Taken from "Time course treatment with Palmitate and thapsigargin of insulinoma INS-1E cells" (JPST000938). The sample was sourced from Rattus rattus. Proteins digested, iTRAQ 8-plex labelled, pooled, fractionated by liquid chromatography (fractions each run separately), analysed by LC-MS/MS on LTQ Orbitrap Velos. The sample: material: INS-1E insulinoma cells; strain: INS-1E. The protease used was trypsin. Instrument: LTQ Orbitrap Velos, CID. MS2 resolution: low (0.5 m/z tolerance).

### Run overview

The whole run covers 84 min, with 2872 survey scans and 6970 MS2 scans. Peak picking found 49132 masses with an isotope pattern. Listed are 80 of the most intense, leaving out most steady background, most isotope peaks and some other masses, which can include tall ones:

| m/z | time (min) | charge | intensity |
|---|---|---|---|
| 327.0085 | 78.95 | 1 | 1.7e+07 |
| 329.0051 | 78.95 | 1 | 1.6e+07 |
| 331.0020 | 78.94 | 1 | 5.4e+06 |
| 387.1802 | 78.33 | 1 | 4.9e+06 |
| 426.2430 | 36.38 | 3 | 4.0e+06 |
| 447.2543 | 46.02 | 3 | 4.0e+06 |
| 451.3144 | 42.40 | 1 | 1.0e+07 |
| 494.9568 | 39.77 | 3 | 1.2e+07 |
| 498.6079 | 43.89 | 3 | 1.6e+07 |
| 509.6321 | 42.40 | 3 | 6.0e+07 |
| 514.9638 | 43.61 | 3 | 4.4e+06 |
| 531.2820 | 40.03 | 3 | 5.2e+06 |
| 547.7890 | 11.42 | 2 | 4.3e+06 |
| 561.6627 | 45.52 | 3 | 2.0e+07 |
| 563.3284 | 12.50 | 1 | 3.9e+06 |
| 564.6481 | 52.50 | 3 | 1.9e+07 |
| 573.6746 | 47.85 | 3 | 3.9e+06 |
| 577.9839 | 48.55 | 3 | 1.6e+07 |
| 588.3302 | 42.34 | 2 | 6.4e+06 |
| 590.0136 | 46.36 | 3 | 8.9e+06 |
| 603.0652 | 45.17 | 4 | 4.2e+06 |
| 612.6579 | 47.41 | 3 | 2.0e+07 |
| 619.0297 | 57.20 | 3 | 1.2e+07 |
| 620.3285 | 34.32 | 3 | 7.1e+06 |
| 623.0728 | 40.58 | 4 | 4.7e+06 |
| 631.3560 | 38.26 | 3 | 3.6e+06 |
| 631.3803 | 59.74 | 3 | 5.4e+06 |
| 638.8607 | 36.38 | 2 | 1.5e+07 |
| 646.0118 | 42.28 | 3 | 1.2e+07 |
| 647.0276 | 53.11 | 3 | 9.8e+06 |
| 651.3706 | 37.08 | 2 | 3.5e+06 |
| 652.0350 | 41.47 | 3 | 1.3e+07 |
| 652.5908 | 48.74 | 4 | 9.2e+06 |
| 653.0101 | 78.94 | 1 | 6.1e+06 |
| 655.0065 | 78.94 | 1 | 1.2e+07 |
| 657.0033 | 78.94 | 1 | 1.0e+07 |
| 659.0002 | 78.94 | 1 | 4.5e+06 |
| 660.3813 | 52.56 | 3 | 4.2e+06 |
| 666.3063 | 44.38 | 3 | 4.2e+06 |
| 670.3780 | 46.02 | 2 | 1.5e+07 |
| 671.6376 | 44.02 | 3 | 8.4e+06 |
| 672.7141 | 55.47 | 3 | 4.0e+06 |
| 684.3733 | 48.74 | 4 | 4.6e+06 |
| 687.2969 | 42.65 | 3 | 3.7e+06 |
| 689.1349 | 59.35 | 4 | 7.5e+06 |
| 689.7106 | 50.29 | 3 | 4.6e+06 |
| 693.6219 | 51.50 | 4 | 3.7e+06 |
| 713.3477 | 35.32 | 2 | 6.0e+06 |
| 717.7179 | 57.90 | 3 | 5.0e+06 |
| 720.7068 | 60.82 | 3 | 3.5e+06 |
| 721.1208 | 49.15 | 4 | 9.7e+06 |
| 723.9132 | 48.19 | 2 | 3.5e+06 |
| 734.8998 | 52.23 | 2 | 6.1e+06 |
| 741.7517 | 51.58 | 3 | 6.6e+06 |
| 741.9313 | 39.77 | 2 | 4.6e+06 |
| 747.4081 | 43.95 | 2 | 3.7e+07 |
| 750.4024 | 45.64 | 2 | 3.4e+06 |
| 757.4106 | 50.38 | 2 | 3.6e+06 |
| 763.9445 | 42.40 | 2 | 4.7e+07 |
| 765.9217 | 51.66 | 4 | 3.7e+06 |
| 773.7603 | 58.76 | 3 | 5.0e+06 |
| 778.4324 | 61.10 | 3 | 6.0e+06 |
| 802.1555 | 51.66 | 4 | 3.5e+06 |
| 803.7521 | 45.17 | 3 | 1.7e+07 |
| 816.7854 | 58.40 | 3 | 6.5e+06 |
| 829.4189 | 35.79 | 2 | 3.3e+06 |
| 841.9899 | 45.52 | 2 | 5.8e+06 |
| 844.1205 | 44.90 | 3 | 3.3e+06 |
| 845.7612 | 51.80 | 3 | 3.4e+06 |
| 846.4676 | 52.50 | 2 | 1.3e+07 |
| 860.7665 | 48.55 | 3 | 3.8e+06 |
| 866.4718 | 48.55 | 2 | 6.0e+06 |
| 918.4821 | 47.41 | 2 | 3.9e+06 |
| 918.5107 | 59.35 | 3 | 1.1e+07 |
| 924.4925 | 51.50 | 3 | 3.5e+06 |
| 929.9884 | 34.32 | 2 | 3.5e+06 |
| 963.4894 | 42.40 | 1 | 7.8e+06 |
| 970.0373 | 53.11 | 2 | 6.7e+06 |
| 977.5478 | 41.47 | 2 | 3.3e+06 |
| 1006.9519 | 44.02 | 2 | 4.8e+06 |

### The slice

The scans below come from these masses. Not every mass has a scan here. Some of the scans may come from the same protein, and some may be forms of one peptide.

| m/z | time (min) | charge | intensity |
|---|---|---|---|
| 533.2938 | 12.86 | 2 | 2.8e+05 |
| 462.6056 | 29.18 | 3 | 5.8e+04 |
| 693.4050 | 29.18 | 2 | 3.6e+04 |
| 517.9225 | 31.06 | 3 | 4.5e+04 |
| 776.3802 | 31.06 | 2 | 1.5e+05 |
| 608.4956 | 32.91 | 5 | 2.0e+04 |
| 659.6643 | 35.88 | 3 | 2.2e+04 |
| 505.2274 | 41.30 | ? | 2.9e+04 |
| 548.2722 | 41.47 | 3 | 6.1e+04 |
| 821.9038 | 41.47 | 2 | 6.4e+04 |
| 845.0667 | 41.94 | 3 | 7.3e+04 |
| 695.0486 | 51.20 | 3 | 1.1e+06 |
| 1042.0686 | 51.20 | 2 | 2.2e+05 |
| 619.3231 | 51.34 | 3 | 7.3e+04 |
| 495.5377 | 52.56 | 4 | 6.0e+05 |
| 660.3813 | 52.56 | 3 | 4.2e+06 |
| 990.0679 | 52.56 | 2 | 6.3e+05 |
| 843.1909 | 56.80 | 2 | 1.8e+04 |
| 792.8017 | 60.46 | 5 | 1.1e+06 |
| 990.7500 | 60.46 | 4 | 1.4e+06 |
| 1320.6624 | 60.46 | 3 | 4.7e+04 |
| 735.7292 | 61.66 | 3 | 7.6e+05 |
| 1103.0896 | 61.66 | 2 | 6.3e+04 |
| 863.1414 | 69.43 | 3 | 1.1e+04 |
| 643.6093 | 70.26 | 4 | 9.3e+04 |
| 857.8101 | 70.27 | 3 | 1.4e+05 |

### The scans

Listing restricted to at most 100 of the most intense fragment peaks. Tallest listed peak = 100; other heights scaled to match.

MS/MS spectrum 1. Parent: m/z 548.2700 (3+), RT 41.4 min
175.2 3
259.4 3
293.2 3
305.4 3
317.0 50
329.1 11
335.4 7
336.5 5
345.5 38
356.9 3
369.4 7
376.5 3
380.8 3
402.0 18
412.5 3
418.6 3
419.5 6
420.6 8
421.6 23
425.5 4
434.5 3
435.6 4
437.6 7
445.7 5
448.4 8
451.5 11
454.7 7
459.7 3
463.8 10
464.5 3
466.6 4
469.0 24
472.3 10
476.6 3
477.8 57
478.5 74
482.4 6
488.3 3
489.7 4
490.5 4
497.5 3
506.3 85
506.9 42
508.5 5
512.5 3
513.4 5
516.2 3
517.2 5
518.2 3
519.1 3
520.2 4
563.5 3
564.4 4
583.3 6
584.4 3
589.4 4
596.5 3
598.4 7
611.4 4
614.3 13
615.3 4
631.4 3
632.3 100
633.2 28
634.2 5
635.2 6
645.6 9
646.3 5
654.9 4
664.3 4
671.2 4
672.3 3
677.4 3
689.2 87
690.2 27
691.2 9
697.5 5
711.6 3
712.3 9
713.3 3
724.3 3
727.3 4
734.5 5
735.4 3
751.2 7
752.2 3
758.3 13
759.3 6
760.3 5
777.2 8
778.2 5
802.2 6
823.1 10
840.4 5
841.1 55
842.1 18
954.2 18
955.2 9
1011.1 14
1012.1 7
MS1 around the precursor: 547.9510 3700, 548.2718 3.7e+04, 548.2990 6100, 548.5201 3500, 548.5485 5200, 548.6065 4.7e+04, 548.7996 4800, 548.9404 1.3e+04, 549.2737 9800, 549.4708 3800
Plausible peptides:
* (itraq8)-DYEEIGPSIC(cam)R, 99%
Source protein: Actin-related protein 3 (Actr3, Q4V7C7, Rattus norvegicus)
Matched peaks:
632.3: y5
689.2: y6
345.5: y6++
802.2: y7
402.0: y7++
712.3: b3
841.1: b4
954.2: b5
477.8: b5++
506.3: b6++
823.1: b4-H2O
645.6: b9-H2O++
317.0: y5++ or y2-H2O
633.2: y5 isotope
690.2: y6 isotope
713.3: b3 isotope
842.1: b4 isotope
955.2: b5 isotope

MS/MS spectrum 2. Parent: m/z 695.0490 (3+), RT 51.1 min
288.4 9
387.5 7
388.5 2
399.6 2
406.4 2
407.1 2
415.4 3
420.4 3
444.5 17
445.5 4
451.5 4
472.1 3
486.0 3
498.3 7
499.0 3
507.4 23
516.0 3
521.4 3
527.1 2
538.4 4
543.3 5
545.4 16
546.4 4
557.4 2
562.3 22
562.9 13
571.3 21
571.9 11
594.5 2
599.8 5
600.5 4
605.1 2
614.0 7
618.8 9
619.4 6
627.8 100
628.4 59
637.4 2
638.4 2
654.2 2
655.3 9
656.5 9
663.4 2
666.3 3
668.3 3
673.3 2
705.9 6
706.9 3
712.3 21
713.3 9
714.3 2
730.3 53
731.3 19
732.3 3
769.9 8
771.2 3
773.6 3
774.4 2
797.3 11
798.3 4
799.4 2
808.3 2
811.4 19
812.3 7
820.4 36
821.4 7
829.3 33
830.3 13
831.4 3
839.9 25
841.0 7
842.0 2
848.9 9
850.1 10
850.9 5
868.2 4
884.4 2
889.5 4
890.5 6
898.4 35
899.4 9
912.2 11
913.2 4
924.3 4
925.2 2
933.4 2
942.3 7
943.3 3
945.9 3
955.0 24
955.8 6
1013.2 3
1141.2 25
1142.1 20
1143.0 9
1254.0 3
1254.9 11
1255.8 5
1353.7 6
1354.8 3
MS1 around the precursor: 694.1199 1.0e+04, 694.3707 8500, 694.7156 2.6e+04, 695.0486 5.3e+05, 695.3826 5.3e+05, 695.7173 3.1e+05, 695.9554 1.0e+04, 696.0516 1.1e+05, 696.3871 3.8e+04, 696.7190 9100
Plausible peptides:
* (itraq8)-DTYLDTQIVGQTGVIR, 99%
Source protein: Transcription elongation factor SPT5 (Supt5h, A0A8I5ZR84, Rattus norvegicus)
Matched peaks:
545.4: y5
673.3: y6
730.3: y7
829.3: y8
942.3: y9
797.3: b4
912.2: b5
1141.2: b7
571.3: b7++
627.8: b8++
1353.7: b9
705.9: b10++
769.9: b11++
820.4: b12++
848.9: b13++
898.4: b14++
955.0: b15++
655.3: y6-H2O
712.3: y7-H2O
618.8: b8-H2O++
839.9: b13-H2O++
811.4: b12-H2O++ or y8-H2O
546.4: y5 isotope
713.3: y7-H2O isotope
731.3: y7 isotope
798.3: b4 isotope
830.3: y8 isotope
913.2: b5 isotope
943.3: y9 isotope
1142.1: b7 isotope
1354.8: b9 isotope

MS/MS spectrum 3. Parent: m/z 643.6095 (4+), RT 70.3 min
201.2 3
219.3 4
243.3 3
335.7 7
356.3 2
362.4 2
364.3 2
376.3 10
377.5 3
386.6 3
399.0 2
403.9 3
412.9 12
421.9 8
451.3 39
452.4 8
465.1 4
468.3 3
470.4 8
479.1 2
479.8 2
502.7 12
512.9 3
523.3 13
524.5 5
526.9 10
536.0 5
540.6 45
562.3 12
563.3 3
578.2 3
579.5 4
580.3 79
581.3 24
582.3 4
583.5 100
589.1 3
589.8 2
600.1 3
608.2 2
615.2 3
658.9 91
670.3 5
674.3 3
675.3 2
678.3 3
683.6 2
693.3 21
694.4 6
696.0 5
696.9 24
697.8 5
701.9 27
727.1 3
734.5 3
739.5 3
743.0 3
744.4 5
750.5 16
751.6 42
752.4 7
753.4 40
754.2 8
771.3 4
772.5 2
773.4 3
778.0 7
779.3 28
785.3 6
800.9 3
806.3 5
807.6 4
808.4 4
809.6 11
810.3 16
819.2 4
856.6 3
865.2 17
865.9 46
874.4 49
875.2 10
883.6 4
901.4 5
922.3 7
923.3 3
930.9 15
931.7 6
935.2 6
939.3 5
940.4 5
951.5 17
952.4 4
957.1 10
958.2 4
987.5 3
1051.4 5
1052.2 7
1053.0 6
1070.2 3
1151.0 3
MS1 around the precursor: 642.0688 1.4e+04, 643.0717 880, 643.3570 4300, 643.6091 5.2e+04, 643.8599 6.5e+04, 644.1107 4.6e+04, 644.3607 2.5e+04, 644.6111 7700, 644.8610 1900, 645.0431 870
Plausible peptides:
* (itraq8)-AFM(ox)TADLPNELIELLEK(itraq8), 99%
Source protein: Clathrin heavy chain 1 (Cltc, P11442, Rattus norvegicus)
Matched peaks:
451.3: y1
580.3: y2
693.3: y3
806.3: y4
751.6: y10++
865.9: y12++
951.5: y14++
376.3: b1
523.3: b2
670.3: b3
771.3: b4
562.3: y2-H2O
696.9: b10-H2O++
874.4: b13-H2O++
930.9: b14-H2O++
753.4: b11-H2O++ or b4-H2O
452.4: y1 isotope
524.5: b2 isotope
581.3: y2 isotope
694.4: y3 isotope
772.5: b4 isotope

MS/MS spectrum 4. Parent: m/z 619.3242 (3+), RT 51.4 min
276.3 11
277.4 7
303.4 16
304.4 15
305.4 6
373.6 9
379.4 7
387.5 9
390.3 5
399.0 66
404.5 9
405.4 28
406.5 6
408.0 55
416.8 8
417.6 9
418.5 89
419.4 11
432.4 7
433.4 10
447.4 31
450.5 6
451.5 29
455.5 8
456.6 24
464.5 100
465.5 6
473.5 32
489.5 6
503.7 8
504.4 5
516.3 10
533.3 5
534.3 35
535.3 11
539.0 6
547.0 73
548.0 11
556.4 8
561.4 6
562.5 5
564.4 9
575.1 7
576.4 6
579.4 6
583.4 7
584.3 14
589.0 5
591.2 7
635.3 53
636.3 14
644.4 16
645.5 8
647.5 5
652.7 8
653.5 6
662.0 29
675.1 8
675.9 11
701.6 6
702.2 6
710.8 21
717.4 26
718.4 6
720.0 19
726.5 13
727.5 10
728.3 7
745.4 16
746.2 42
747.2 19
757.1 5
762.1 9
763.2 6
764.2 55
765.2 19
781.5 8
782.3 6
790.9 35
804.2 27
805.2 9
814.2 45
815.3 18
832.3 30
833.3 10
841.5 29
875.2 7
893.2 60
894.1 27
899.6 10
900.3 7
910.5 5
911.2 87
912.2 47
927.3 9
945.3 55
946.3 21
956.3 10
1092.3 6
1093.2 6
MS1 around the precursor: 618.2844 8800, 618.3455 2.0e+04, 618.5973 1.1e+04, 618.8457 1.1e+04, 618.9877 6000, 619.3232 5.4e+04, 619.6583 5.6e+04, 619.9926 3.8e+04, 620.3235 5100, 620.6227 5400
Plausible peptides:
* (itraq8)-LPETSLFETEETR, 99%
Source protein: Lysine--tRNA ligase (Kars1, Q5XIM7, Rattus norvegicus)
Matched peaks:
534.3: y4
635.3: y5
764.2: y6
911.2: y7
456.6: y7++
556.4: y9++
720.0: y12++
418.5: b1
644.4: b3
745.4: b4
945.3: b6
473.5: b6++
547.0: b7++
662.0: b9++
726.5: b10++
790.9: b11++
841.5: b12++
464.5: b6-H2O++
717.4: b10-H2O++ or a4
832.3: b5 or b12-H2O++
419.4: b1 isotope
535.3: y4 isotope
636.3: y5 isotope
645.5: b3 isotope
765.2: y6 isotope
912.2: y7 isotope
946.3: b6 isotope

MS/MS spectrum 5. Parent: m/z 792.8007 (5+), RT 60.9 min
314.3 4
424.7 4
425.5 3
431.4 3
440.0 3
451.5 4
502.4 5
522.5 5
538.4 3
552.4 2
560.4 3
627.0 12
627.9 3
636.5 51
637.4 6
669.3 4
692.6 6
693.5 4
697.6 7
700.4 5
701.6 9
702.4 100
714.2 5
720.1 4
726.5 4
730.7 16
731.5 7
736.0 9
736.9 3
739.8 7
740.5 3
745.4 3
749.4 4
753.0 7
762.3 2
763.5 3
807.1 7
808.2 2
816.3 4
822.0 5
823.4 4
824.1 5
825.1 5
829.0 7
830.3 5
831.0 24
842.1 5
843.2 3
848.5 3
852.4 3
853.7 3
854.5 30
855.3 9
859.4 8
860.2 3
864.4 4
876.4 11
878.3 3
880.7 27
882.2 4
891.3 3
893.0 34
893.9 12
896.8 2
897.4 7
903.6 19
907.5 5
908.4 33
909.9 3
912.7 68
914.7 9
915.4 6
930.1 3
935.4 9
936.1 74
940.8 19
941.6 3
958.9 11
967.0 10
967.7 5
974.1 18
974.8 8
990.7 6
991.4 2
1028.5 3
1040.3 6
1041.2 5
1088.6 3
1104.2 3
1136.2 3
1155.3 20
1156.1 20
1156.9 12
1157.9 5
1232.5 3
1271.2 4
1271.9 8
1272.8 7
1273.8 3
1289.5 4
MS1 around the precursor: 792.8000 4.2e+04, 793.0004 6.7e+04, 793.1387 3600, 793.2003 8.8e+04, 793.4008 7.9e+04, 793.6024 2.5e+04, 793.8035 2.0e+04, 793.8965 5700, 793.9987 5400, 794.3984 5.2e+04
Plausible peptides:
* (ac)-SAIQNLHSFDPFADASK(itraq8)GDDLLPAGTEDYIHIR, 99%
Source protein: RCG33041, isoform CRA_a (Eif1, A6HJ23, Rattus norvegicus)
Matched peaks:
701.6: y5
816.3: y6
636.5: y11++
893.0: y16++
831.0: y20+++
854.5: y21+++
903.6: y22+++
936.1: y23+++
314.3: b3
669.3: b6
1155.3: b10
627.0: b11++
736.0: b13++
876.4: b8-NH3

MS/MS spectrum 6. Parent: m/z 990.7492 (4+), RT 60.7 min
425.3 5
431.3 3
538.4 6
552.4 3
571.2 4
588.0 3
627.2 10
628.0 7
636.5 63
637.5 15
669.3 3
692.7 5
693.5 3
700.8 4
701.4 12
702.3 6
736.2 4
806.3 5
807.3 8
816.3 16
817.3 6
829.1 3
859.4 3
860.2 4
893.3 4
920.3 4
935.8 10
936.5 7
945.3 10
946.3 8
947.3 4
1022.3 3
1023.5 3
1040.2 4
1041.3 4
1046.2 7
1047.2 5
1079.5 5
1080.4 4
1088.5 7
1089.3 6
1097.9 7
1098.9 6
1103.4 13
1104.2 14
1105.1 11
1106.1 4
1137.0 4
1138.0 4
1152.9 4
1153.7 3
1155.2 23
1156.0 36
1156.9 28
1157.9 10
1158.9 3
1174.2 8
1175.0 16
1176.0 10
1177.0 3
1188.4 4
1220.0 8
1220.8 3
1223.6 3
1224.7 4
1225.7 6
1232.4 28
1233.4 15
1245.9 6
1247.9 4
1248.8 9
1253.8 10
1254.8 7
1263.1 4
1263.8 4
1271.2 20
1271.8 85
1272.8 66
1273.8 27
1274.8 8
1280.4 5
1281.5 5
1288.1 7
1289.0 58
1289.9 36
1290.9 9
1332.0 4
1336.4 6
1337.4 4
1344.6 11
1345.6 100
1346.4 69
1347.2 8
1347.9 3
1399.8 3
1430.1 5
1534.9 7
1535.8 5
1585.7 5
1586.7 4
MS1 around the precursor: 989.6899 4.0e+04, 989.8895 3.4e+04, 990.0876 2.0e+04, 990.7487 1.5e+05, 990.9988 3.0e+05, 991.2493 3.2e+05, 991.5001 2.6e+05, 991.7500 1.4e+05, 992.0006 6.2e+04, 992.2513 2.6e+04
Same neutral mass as scan 5, at another charge and at about the same time. Shared peaks include that scan's b6, b10, y5, y6, y11++ and y23+++.
Plausible peptides:
* (ac)-SAIQNLHSFDPFADASK(itraq8)GDDLLPAGTEDYIHIR, 99%
Source protein: RCG33041, isoform CRA_a (Eif1, A6HJ23, Rattus norvegicus)
Matched peaks:
701.4: y5
816.3: y6
945.3: y7
1103.4: y9
636.5: y11++
935.8: y23+++
669.3: b6
806.3: b7
893.3: b8
1155.2: b10
1585.7: b14
1088.5: b17++
1175.0: b19++
1232.4: b20++
1289.0: b21++
1345.6: b22++
627.2: b11++ or y11-H2O++
1271.8: y11 or y32-H2O+++
702.3: y5 isotope
817.3: y6 isotope
1586.7: b14 isotope

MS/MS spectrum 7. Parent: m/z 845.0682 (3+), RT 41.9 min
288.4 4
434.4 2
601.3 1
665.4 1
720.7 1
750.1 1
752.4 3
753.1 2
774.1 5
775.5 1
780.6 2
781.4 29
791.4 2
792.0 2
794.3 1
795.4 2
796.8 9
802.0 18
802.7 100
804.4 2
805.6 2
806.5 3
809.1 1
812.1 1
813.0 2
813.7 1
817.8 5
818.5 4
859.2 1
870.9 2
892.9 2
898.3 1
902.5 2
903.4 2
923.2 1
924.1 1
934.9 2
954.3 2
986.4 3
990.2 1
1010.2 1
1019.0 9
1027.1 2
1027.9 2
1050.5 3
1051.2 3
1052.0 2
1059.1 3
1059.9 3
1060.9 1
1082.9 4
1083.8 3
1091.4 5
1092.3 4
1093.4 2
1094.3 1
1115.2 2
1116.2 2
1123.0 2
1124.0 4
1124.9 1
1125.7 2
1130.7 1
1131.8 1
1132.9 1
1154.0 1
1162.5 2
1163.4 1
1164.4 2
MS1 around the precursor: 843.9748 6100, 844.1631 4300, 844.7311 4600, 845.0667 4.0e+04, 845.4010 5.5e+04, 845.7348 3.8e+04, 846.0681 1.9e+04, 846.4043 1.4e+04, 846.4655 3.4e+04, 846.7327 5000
Plausible peptides:
* (itraq8)-EMQQEM(diox)LLRDEETM(ox)ELR, 30%
* (itraq8)-EM(diox)QQEMLLRDEETM(ox)ELR, 5%
* other, 65%
Source protein: Kinesin-like protein KIF3C (Kif3c, O55165, Rattus norvegicus), if the peptide is right
Matched peaks (top candidate):
288.4: y2
434.4: b1
1059.1: b14++
804.4: b4-NH3
796.8: b10-H2O++

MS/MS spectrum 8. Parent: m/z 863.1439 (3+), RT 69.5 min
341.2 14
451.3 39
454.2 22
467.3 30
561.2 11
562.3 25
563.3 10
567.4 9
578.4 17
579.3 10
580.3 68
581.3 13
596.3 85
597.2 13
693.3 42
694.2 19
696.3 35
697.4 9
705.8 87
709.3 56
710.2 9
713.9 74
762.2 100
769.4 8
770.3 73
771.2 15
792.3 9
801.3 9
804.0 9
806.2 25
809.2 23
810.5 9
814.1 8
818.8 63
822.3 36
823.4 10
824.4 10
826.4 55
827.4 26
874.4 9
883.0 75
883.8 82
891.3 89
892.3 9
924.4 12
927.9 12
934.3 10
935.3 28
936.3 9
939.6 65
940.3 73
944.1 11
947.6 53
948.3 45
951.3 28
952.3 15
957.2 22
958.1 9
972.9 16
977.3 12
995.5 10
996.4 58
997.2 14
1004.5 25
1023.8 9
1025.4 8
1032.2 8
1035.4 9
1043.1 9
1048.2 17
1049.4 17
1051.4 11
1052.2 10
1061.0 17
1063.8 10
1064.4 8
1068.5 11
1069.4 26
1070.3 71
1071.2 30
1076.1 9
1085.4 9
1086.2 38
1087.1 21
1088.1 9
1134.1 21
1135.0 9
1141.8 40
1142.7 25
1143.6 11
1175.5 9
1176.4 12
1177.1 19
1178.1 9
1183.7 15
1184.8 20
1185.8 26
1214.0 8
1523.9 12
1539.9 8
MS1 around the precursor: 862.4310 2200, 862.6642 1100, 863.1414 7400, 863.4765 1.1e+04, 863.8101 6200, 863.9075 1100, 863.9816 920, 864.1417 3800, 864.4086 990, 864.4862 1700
Plausible peptides:
* (itraq8)-AFM(diox)TADLPNELIELLEK(itraq8), 35%
* other, 65%
Source protein: Clathrin heavy chain 1 (Cltc, P11442, Rattus norvegicus), if the peptide is right
Matched peaks:
451.3: y1
580.3: y2
693.3: y3
806.2: y4
935.3: y5
1183.7: b8
713.9: b10++
770.3: b11++
891.3: b13++
948.3: b14++
1004.5: b15++
769.4: b4-H2O
1068.5: b7-H2O
581.3: y2 isotope
694.2: y3 isotope
936.3: y5 isotope

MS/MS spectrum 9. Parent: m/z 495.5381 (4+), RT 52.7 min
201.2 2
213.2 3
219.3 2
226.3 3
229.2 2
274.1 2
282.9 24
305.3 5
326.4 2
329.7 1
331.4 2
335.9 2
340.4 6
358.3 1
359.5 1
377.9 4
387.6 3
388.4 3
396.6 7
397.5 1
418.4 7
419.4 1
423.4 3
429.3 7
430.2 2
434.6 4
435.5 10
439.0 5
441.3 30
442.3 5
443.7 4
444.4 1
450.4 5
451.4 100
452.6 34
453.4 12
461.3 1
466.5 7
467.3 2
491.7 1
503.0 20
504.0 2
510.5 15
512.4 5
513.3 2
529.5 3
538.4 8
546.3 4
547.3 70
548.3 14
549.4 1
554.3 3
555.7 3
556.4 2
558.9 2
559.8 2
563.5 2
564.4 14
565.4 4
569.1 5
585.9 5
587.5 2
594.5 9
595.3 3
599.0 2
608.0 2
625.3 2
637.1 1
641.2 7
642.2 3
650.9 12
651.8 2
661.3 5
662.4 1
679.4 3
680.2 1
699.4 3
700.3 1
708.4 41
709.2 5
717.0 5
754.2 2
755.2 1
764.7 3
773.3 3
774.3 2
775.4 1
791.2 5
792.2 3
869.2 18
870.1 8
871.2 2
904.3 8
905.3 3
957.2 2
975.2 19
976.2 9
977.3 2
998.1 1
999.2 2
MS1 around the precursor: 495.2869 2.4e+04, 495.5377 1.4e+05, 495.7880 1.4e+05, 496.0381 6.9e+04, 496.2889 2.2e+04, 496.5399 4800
Plausible peptides:
* (itraq8)-LEPM(ox)IAPDLDLK(itraq8), 99%
Source protein: SEC23-interacting protein (Sec23ip, A6IA18, Rattus norvegicus)
Matched peaks:
451.4: y1
564.4: y2
282.9: y2++
679.4: y3
503.0: y6++
538.4: y7++
717.0: y10++
418.4: b1
547.3: b2
594.5: b8++
650.9: b9++
708.4: b10++
419.4: b1 isotope
548.3: b2 isotope
565.4: y2 isotope
680.2: y3 isotope

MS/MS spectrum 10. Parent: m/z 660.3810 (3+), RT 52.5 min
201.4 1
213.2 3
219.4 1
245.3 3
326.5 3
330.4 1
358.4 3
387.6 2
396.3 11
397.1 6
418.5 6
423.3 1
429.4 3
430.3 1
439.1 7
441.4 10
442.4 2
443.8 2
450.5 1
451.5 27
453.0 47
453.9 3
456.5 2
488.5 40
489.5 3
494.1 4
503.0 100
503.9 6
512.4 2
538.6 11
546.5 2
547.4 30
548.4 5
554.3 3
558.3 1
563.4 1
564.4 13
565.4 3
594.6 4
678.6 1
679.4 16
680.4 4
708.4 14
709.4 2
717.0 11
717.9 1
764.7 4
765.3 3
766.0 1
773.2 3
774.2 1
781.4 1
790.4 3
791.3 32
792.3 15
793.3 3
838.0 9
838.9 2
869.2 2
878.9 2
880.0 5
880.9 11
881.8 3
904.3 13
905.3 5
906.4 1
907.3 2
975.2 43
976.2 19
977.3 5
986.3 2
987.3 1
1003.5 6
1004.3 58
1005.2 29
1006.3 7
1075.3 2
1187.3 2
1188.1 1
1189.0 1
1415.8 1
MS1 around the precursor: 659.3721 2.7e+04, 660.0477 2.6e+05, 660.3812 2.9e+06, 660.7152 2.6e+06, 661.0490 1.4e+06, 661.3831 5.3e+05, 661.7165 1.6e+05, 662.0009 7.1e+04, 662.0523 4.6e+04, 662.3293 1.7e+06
Same neutral mass as scan 9, in a different charge state and at about the same time. Recurring here: scan 9's b10++, y1, y2, y3, y6++, y7++ and y10++.
Plausible peptides:
* (itraq8)-LEPM(ox)IAPDLDLK(itraq8), 99%
Source protein: SEC23-interacting protein (Sec23ip, A6IA18, Rattus norvegicus)
Matched peaks:
451.5: y1
564.4: y2
679.4: y3
1004.3: y6
503.0: y6++
538.6: y7++
717.0: y10++
791.3: b4
396.3: b4++
904.3: b5
453.0: b5++
975.2: b6
488.5: b6++
708.4: b10++
547.4: b2 or y2-NH3
565.4: y2 isotope
680.4: y3 isotope
905.3: b5 isotope
976.2: b6 isotope
1005.2: y6 isotope

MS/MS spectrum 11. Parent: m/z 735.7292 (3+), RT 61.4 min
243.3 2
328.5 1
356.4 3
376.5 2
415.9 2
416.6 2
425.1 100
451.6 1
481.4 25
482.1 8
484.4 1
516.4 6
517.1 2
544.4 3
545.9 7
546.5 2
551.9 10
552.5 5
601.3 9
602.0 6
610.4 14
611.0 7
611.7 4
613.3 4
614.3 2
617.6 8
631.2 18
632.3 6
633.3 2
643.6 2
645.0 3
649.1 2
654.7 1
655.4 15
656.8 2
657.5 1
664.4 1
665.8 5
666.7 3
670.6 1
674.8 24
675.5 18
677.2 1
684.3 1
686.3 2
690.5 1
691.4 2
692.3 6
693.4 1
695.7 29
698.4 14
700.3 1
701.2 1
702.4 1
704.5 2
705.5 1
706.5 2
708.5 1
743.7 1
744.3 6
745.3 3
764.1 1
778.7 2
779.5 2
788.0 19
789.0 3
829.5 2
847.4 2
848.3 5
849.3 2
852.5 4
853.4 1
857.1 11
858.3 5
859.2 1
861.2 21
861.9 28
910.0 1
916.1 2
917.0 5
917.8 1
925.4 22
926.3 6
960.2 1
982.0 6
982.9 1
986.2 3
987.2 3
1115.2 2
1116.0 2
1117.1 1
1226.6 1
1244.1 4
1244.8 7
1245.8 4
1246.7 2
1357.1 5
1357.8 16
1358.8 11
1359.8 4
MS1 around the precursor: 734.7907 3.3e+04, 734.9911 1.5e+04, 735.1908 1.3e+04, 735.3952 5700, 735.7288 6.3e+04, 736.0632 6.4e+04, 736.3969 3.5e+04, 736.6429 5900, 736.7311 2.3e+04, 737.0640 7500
Plausible peptides:
* (ac)-AELQM(ox)LLEEEIPSGK(itraq8)R, 99%
Source protein: Abl interactor 1 (Abi1, Q9QZM5, Rattus norvegicus)
Matched peaks:
425.1: y5++
481.4: y6++
545.9: y7++
610.4: y8++
674.8: y9++
788.0: y11++
861.9: y12++
925.4: y13++
982.0: y14++
655.4: y14+++
698.4: y15+++
243.3: b2
631.2: b5
744.3: b6
1244.8: b10
1357.8: b11
601.3: y8-H2O++
613.3: b5-H2O
632.3: b5 isotope
745.3: b6 isotope
1245.8: b10 isotope
1358.8: b11 isotope

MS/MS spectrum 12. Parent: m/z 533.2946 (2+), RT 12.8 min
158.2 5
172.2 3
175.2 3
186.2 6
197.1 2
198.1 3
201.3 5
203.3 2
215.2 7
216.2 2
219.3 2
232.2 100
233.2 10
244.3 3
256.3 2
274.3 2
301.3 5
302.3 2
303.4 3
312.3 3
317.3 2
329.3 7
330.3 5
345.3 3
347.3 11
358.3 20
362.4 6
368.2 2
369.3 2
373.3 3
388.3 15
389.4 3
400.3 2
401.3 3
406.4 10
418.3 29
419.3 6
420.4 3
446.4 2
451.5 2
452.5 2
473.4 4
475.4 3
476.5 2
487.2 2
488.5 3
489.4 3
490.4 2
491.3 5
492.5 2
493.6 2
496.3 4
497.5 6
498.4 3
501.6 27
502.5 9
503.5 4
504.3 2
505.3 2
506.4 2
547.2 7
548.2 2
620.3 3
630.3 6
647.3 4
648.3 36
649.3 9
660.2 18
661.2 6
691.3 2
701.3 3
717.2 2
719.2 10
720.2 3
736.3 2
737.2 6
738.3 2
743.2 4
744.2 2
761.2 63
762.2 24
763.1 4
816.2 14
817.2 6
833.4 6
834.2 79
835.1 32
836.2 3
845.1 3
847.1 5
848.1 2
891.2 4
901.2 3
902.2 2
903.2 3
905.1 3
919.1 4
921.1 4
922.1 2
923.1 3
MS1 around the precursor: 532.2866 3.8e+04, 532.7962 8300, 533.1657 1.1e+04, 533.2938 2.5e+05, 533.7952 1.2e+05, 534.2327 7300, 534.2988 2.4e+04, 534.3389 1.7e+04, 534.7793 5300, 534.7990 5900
Plausible peptides: not identified

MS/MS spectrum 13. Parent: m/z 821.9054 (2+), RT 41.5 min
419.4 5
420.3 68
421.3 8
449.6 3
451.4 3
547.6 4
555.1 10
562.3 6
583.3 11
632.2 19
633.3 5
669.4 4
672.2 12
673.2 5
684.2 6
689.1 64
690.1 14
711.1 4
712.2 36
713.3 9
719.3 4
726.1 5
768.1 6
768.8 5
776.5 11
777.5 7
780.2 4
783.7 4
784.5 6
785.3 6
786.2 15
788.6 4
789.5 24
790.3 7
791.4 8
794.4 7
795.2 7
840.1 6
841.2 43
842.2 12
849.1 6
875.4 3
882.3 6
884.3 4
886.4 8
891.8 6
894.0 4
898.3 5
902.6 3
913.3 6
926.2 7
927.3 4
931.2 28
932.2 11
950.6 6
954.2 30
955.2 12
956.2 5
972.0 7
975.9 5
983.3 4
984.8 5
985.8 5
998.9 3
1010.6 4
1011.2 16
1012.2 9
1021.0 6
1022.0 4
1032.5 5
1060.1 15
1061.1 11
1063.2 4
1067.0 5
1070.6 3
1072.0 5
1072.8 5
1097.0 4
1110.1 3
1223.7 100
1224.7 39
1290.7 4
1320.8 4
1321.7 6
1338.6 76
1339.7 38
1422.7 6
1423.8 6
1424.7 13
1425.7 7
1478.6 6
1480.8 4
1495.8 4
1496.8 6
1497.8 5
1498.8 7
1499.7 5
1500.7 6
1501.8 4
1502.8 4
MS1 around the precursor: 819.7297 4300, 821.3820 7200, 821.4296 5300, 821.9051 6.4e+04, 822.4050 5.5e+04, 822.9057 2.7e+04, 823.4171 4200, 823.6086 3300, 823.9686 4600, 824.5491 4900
Same neutral mass as scan 1, in a different charge state and at about the same time. Recurring here: scan 1's b3, b4, b5, y5 and y6.
Plausible peptides:
* (itraq8)-DYEEIGPSIC(cam)R, 99%
Source protein: Actin-related protein 3 (Actr3, Q4V7C7, Rattus norvegicus)
Matched peaks:
632.2: y5
689.1: y6
931.2: y8
1060.1: y9
1223.7: y10
420.3: b1
583.3: b2
712.2: b3
841.2: b4
954.2: b5
1011.2: b6
672.2: y6-NH3
785.3: y7-NH3
913.3: y8-H2O
555.1: a2
684.2: a3
421.3: b1 isotope
633.3: y5 isotope
673.2: y6-NH3 isotope
690.1: y6 isotope
713.3: b3 isotope
842.2: b4 isotope
932.2: y8 isotope
955.2: b5 isotope
1012.2: b6 isotope
1061.1: y9 isotope
1224.7: y10 isotope

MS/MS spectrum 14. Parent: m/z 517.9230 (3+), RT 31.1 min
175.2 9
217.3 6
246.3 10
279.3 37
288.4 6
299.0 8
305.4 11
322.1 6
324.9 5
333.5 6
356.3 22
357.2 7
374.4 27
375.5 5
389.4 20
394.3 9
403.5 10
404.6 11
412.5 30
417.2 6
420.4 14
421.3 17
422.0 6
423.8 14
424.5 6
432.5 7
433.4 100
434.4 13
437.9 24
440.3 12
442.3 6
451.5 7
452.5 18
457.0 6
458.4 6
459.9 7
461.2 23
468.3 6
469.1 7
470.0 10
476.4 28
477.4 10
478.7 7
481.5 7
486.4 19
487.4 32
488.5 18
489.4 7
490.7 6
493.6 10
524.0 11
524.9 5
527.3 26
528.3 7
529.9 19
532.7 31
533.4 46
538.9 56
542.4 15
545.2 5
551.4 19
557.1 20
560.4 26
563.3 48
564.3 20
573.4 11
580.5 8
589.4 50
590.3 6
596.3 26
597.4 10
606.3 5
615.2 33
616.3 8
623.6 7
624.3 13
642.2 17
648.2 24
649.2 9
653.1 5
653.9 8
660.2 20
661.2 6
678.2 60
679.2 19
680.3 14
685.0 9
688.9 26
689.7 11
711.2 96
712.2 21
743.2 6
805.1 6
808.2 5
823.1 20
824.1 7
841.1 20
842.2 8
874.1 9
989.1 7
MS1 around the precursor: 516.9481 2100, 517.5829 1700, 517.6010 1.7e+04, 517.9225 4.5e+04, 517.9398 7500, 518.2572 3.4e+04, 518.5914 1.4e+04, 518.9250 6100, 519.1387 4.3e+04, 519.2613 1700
Plausible peptides:
* (itraq8)-QYDYDSSTIR, 99%
Source protein: Protein Niban 1 (Niban1, Q9ESN0, Rattus norvegicus)
Matched peaks:
175.2: y1
389.4: y3
476.4: y4
563.3: y5
678.2: y6
421.3: y7++
560.4: y9++
433.4: b1
596.3: b2
711.2: b3
538.9: b6++
529.9: b6-H2O++
573.4: b7-H2O++
434.4: b1 isotope
477.4: y4 isotope
564.3: y5 isotope
597.4: b2 isotope
679.2: y6 isotope
712.2: b3 isotope

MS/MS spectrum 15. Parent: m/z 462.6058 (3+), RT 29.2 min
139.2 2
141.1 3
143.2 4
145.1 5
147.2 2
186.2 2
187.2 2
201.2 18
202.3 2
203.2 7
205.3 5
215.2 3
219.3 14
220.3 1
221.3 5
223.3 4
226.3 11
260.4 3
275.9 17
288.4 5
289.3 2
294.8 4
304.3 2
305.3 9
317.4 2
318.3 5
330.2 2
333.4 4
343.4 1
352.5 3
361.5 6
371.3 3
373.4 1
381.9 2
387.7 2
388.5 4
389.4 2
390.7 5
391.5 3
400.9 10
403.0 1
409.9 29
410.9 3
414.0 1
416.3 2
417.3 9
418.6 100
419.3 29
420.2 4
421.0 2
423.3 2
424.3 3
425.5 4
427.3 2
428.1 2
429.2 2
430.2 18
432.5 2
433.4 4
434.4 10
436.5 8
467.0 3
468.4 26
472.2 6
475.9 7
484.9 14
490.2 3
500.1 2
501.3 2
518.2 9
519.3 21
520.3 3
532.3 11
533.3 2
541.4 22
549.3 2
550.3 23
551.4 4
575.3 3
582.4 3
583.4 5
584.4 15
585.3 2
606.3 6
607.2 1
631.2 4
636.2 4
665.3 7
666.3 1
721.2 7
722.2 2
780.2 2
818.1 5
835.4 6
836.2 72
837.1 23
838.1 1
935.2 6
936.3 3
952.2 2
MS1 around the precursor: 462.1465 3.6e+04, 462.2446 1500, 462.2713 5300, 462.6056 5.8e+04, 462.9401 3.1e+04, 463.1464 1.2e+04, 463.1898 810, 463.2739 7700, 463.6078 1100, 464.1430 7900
Plausible peptides:
* (itraq8)-LTSDDVK(itraq8), 95%
Source protein: Small ribosomal subunit protein uS15 (Rps13, P62278, Rattus norvegicus)
Matched peaks:
226.3: y1++
550.3: y2
275.9: y2++
665.3: y3
390.7: y4++
434.4: y5++
484.9: y6++
519.3: b2
606.3: b3
721.2: b4
836.2: b5
418.6: b5++
468.4: b6++
532.3: y2-H2O
409.9: b5-H2O++
520.3: b2 isotope
533.3: y2-H2O isotope
551.4: y2 isotope
607.2: b3 isotope
666.3: y3 isotope
722.2: b4 isotope
837.1: b5 isotope

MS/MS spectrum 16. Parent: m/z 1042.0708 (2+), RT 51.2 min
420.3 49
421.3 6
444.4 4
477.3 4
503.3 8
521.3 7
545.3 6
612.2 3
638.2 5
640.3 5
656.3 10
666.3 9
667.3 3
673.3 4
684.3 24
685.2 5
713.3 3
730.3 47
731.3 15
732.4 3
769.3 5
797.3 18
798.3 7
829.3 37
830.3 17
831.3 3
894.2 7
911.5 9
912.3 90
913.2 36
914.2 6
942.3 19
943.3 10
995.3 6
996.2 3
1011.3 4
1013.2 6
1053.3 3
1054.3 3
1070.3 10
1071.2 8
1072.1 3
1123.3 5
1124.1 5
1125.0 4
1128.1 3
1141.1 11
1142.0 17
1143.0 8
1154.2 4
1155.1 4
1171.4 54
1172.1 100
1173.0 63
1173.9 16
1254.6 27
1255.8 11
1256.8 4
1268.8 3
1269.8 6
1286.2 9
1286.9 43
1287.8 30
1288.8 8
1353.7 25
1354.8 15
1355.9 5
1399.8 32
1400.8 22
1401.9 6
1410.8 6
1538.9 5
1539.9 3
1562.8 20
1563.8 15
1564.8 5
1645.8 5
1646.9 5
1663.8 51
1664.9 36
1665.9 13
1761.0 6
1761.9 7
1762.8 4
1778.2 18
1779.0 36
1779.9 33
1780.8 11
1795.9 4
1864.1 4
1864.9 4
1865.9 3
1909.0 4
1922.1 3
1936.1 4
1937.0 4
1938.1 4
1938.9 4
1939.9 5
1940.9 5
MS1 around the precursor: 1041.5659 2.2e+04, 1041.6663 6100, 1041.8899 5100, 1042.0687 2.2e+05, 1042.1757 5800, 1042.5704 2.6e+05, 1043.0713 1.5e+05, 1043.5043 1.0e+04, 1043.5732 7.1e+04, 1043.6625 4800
The same neutral mass as scan 2, at another charge and at about the same time. The peaks in common include that scan's b4, b5, b9, y5, y6, y7, y8 and y9.
Plausible peptides:
* (itraq8)-DTYLDTQIVGQTGVIR, 99%
Source protein: Transcription elongation factor SPT5 (Supt5h, A0A8I5ZR84, Rattus norvegicus)
Matched peaks:
444.4: y4
545.3: y5
673.3: y6
730.3: y7
829.3: y8
942.3: y9
1070.3: y10
1171.4: y11
1286.9: y12
1399.8: y13
1562.8: y14
1663.8: y15
420.3: b1
521.3: b2
684.3: b3
797.3: b4
912.3: b5
1254.6: b8
1353.7: b9
1410.8: b10
1538.9: b11
1795.9: b14
1909.0: b15
713.3: y7-NH3
1268.8: y12-H2O
1645.8: y15-H2O
503.3: b2-H2O
666.3: b3-H2O
894.2: b5-H2O
769.3: a4
656.3: a3 or y6-NH3
421.3: b1 isotope
667.3: b3-H2O isotope
685.2: b3 isotope
731.3: y7 isotope
798.3: b4 isotope
830.3: y8 isotope
913.2: b5 isotope
943.3: y9 isotope
1071.2: y10 isotope
1255.8: b8 isotope
1287.8: y12 isotope
1354.8: b9 isotope
1400.8: y13 isotope
1539.9: b11 isotope
1563.8: y14 isotope
1664.9: y15 isotope

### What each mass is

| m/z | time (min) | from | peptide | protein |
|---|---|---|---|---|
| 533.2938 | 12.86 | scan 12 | no label | - |
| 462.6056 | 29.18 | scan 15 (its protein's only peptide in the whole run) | (itraq8)-LTSDDVK(itraq8) | Rps13 (rests on one peptide) |
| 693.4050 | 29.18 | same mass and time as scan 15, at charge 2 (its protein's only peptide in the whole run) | (itraq8)-LTSDDVK(itraq8) | Rps13 (rests on one peptide) |
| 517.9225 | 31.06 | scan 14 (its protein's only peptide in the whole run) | (itraq8)-QYDYDSSTIR | Niban1 (rests on one peptide) |
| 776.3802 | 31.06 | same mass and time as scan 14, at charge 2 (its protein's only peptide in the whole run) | (itraq8)-QYDYDSSTIR | Niban1 (rests on one peptide) |
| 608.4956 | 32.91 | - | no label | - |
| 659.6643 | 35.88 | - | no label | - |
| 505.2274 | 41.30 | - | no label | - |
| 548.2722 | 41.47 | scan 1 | (itraq8)-DYEEIGPSIC(cam)R | Actr3 |
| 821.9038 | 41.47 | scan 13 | (itraq8)-DYEEIGPSIC(cam)R | Actr3 |
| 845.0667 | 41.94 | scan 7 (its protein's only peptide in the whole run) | (itraq8)-EMQQEM(diox)LLRDEETM(ox)ELR (only a guess) | Kif3c, if the peptide is right (rests on one peptide) |
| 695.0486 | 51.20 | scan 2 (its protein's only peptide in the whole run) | (itraq8)-DTYLDTQIVGQTGVIR | Supt5h (rests on one peptide) |
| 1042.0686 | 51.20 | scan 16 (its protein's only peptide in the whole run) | (itraq8)-DTYLDTQIVGQTGVIR | Supt5h (rests on one peptide) |
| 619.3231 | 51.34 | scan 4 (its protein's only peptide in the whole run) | (itraq8)-LPETSLFETEETR | Kars1 (rests on one peptide) |
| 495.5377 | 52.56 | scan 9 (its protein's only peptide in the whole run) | (itraq8)-LEPM(ox)IAPDLDLK(itraq8) | Sec23ip (rests on one peptide) |
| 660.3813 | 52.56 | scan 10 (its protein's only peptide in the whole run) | (itraq8)-LEPM(ox)IAPDLDLK(itraq8) | Sec23ip (rests on one peptide) |
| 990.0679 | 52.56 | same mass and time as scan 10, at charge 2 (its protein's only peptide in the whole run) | (itraq8)-LEPM(ox)IAPDLDLK(itraq8) | Sec23ip (rests on one peptide) |
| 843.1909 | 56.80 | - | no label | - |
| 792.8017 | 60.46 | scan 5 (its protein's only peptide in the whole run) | (ac)-SAIQNLHSFDPFADASK(itraq8)GDDLLPAGTEDYIHIR | Eif1 (rests on one peptide) |
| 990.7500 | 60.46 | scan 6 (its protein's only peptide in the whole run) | (ac)-SAIQNLHSFDPFADASK(itraq8)GDDLLPAGTEDYIHIR | Eif1 (rests on one peptide) |
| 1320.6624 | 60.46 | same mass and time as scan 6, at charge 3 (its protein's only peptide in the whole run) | (ac)-SAIQNLHSFDPFADASK(itraq8)GDDLLPAGTEDYIHIR | Eif1 (rests on one peptide) |
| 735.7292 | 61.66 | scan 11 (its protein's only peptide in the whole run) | (ac)-AELQM(ox)LLEEEIPSGK(itraq8)R | Abi1 (rests on one peptide) |
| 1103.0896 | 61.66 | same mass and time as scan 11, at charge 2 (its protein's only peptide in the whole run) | (ac)-AELQM(ox)LLEEEIPSGK(itraq8)R | Abi1 (rests on one peptide) |
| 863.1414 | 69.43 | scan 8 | (itraq8)-AFM(diox)TADLPNELIELLEK(itraq8) (only a guess) | Cltc, if the peptide is right |
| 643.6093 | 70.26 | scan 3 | (itraq8)-AFM(ox)TADLPNELIELLEK(itraq8) | Cltc |
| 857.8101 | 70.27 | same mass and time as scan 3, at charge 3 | (itraq8)-AFM(ox)TADLPNELIELLEK(itraq8) | Cltc |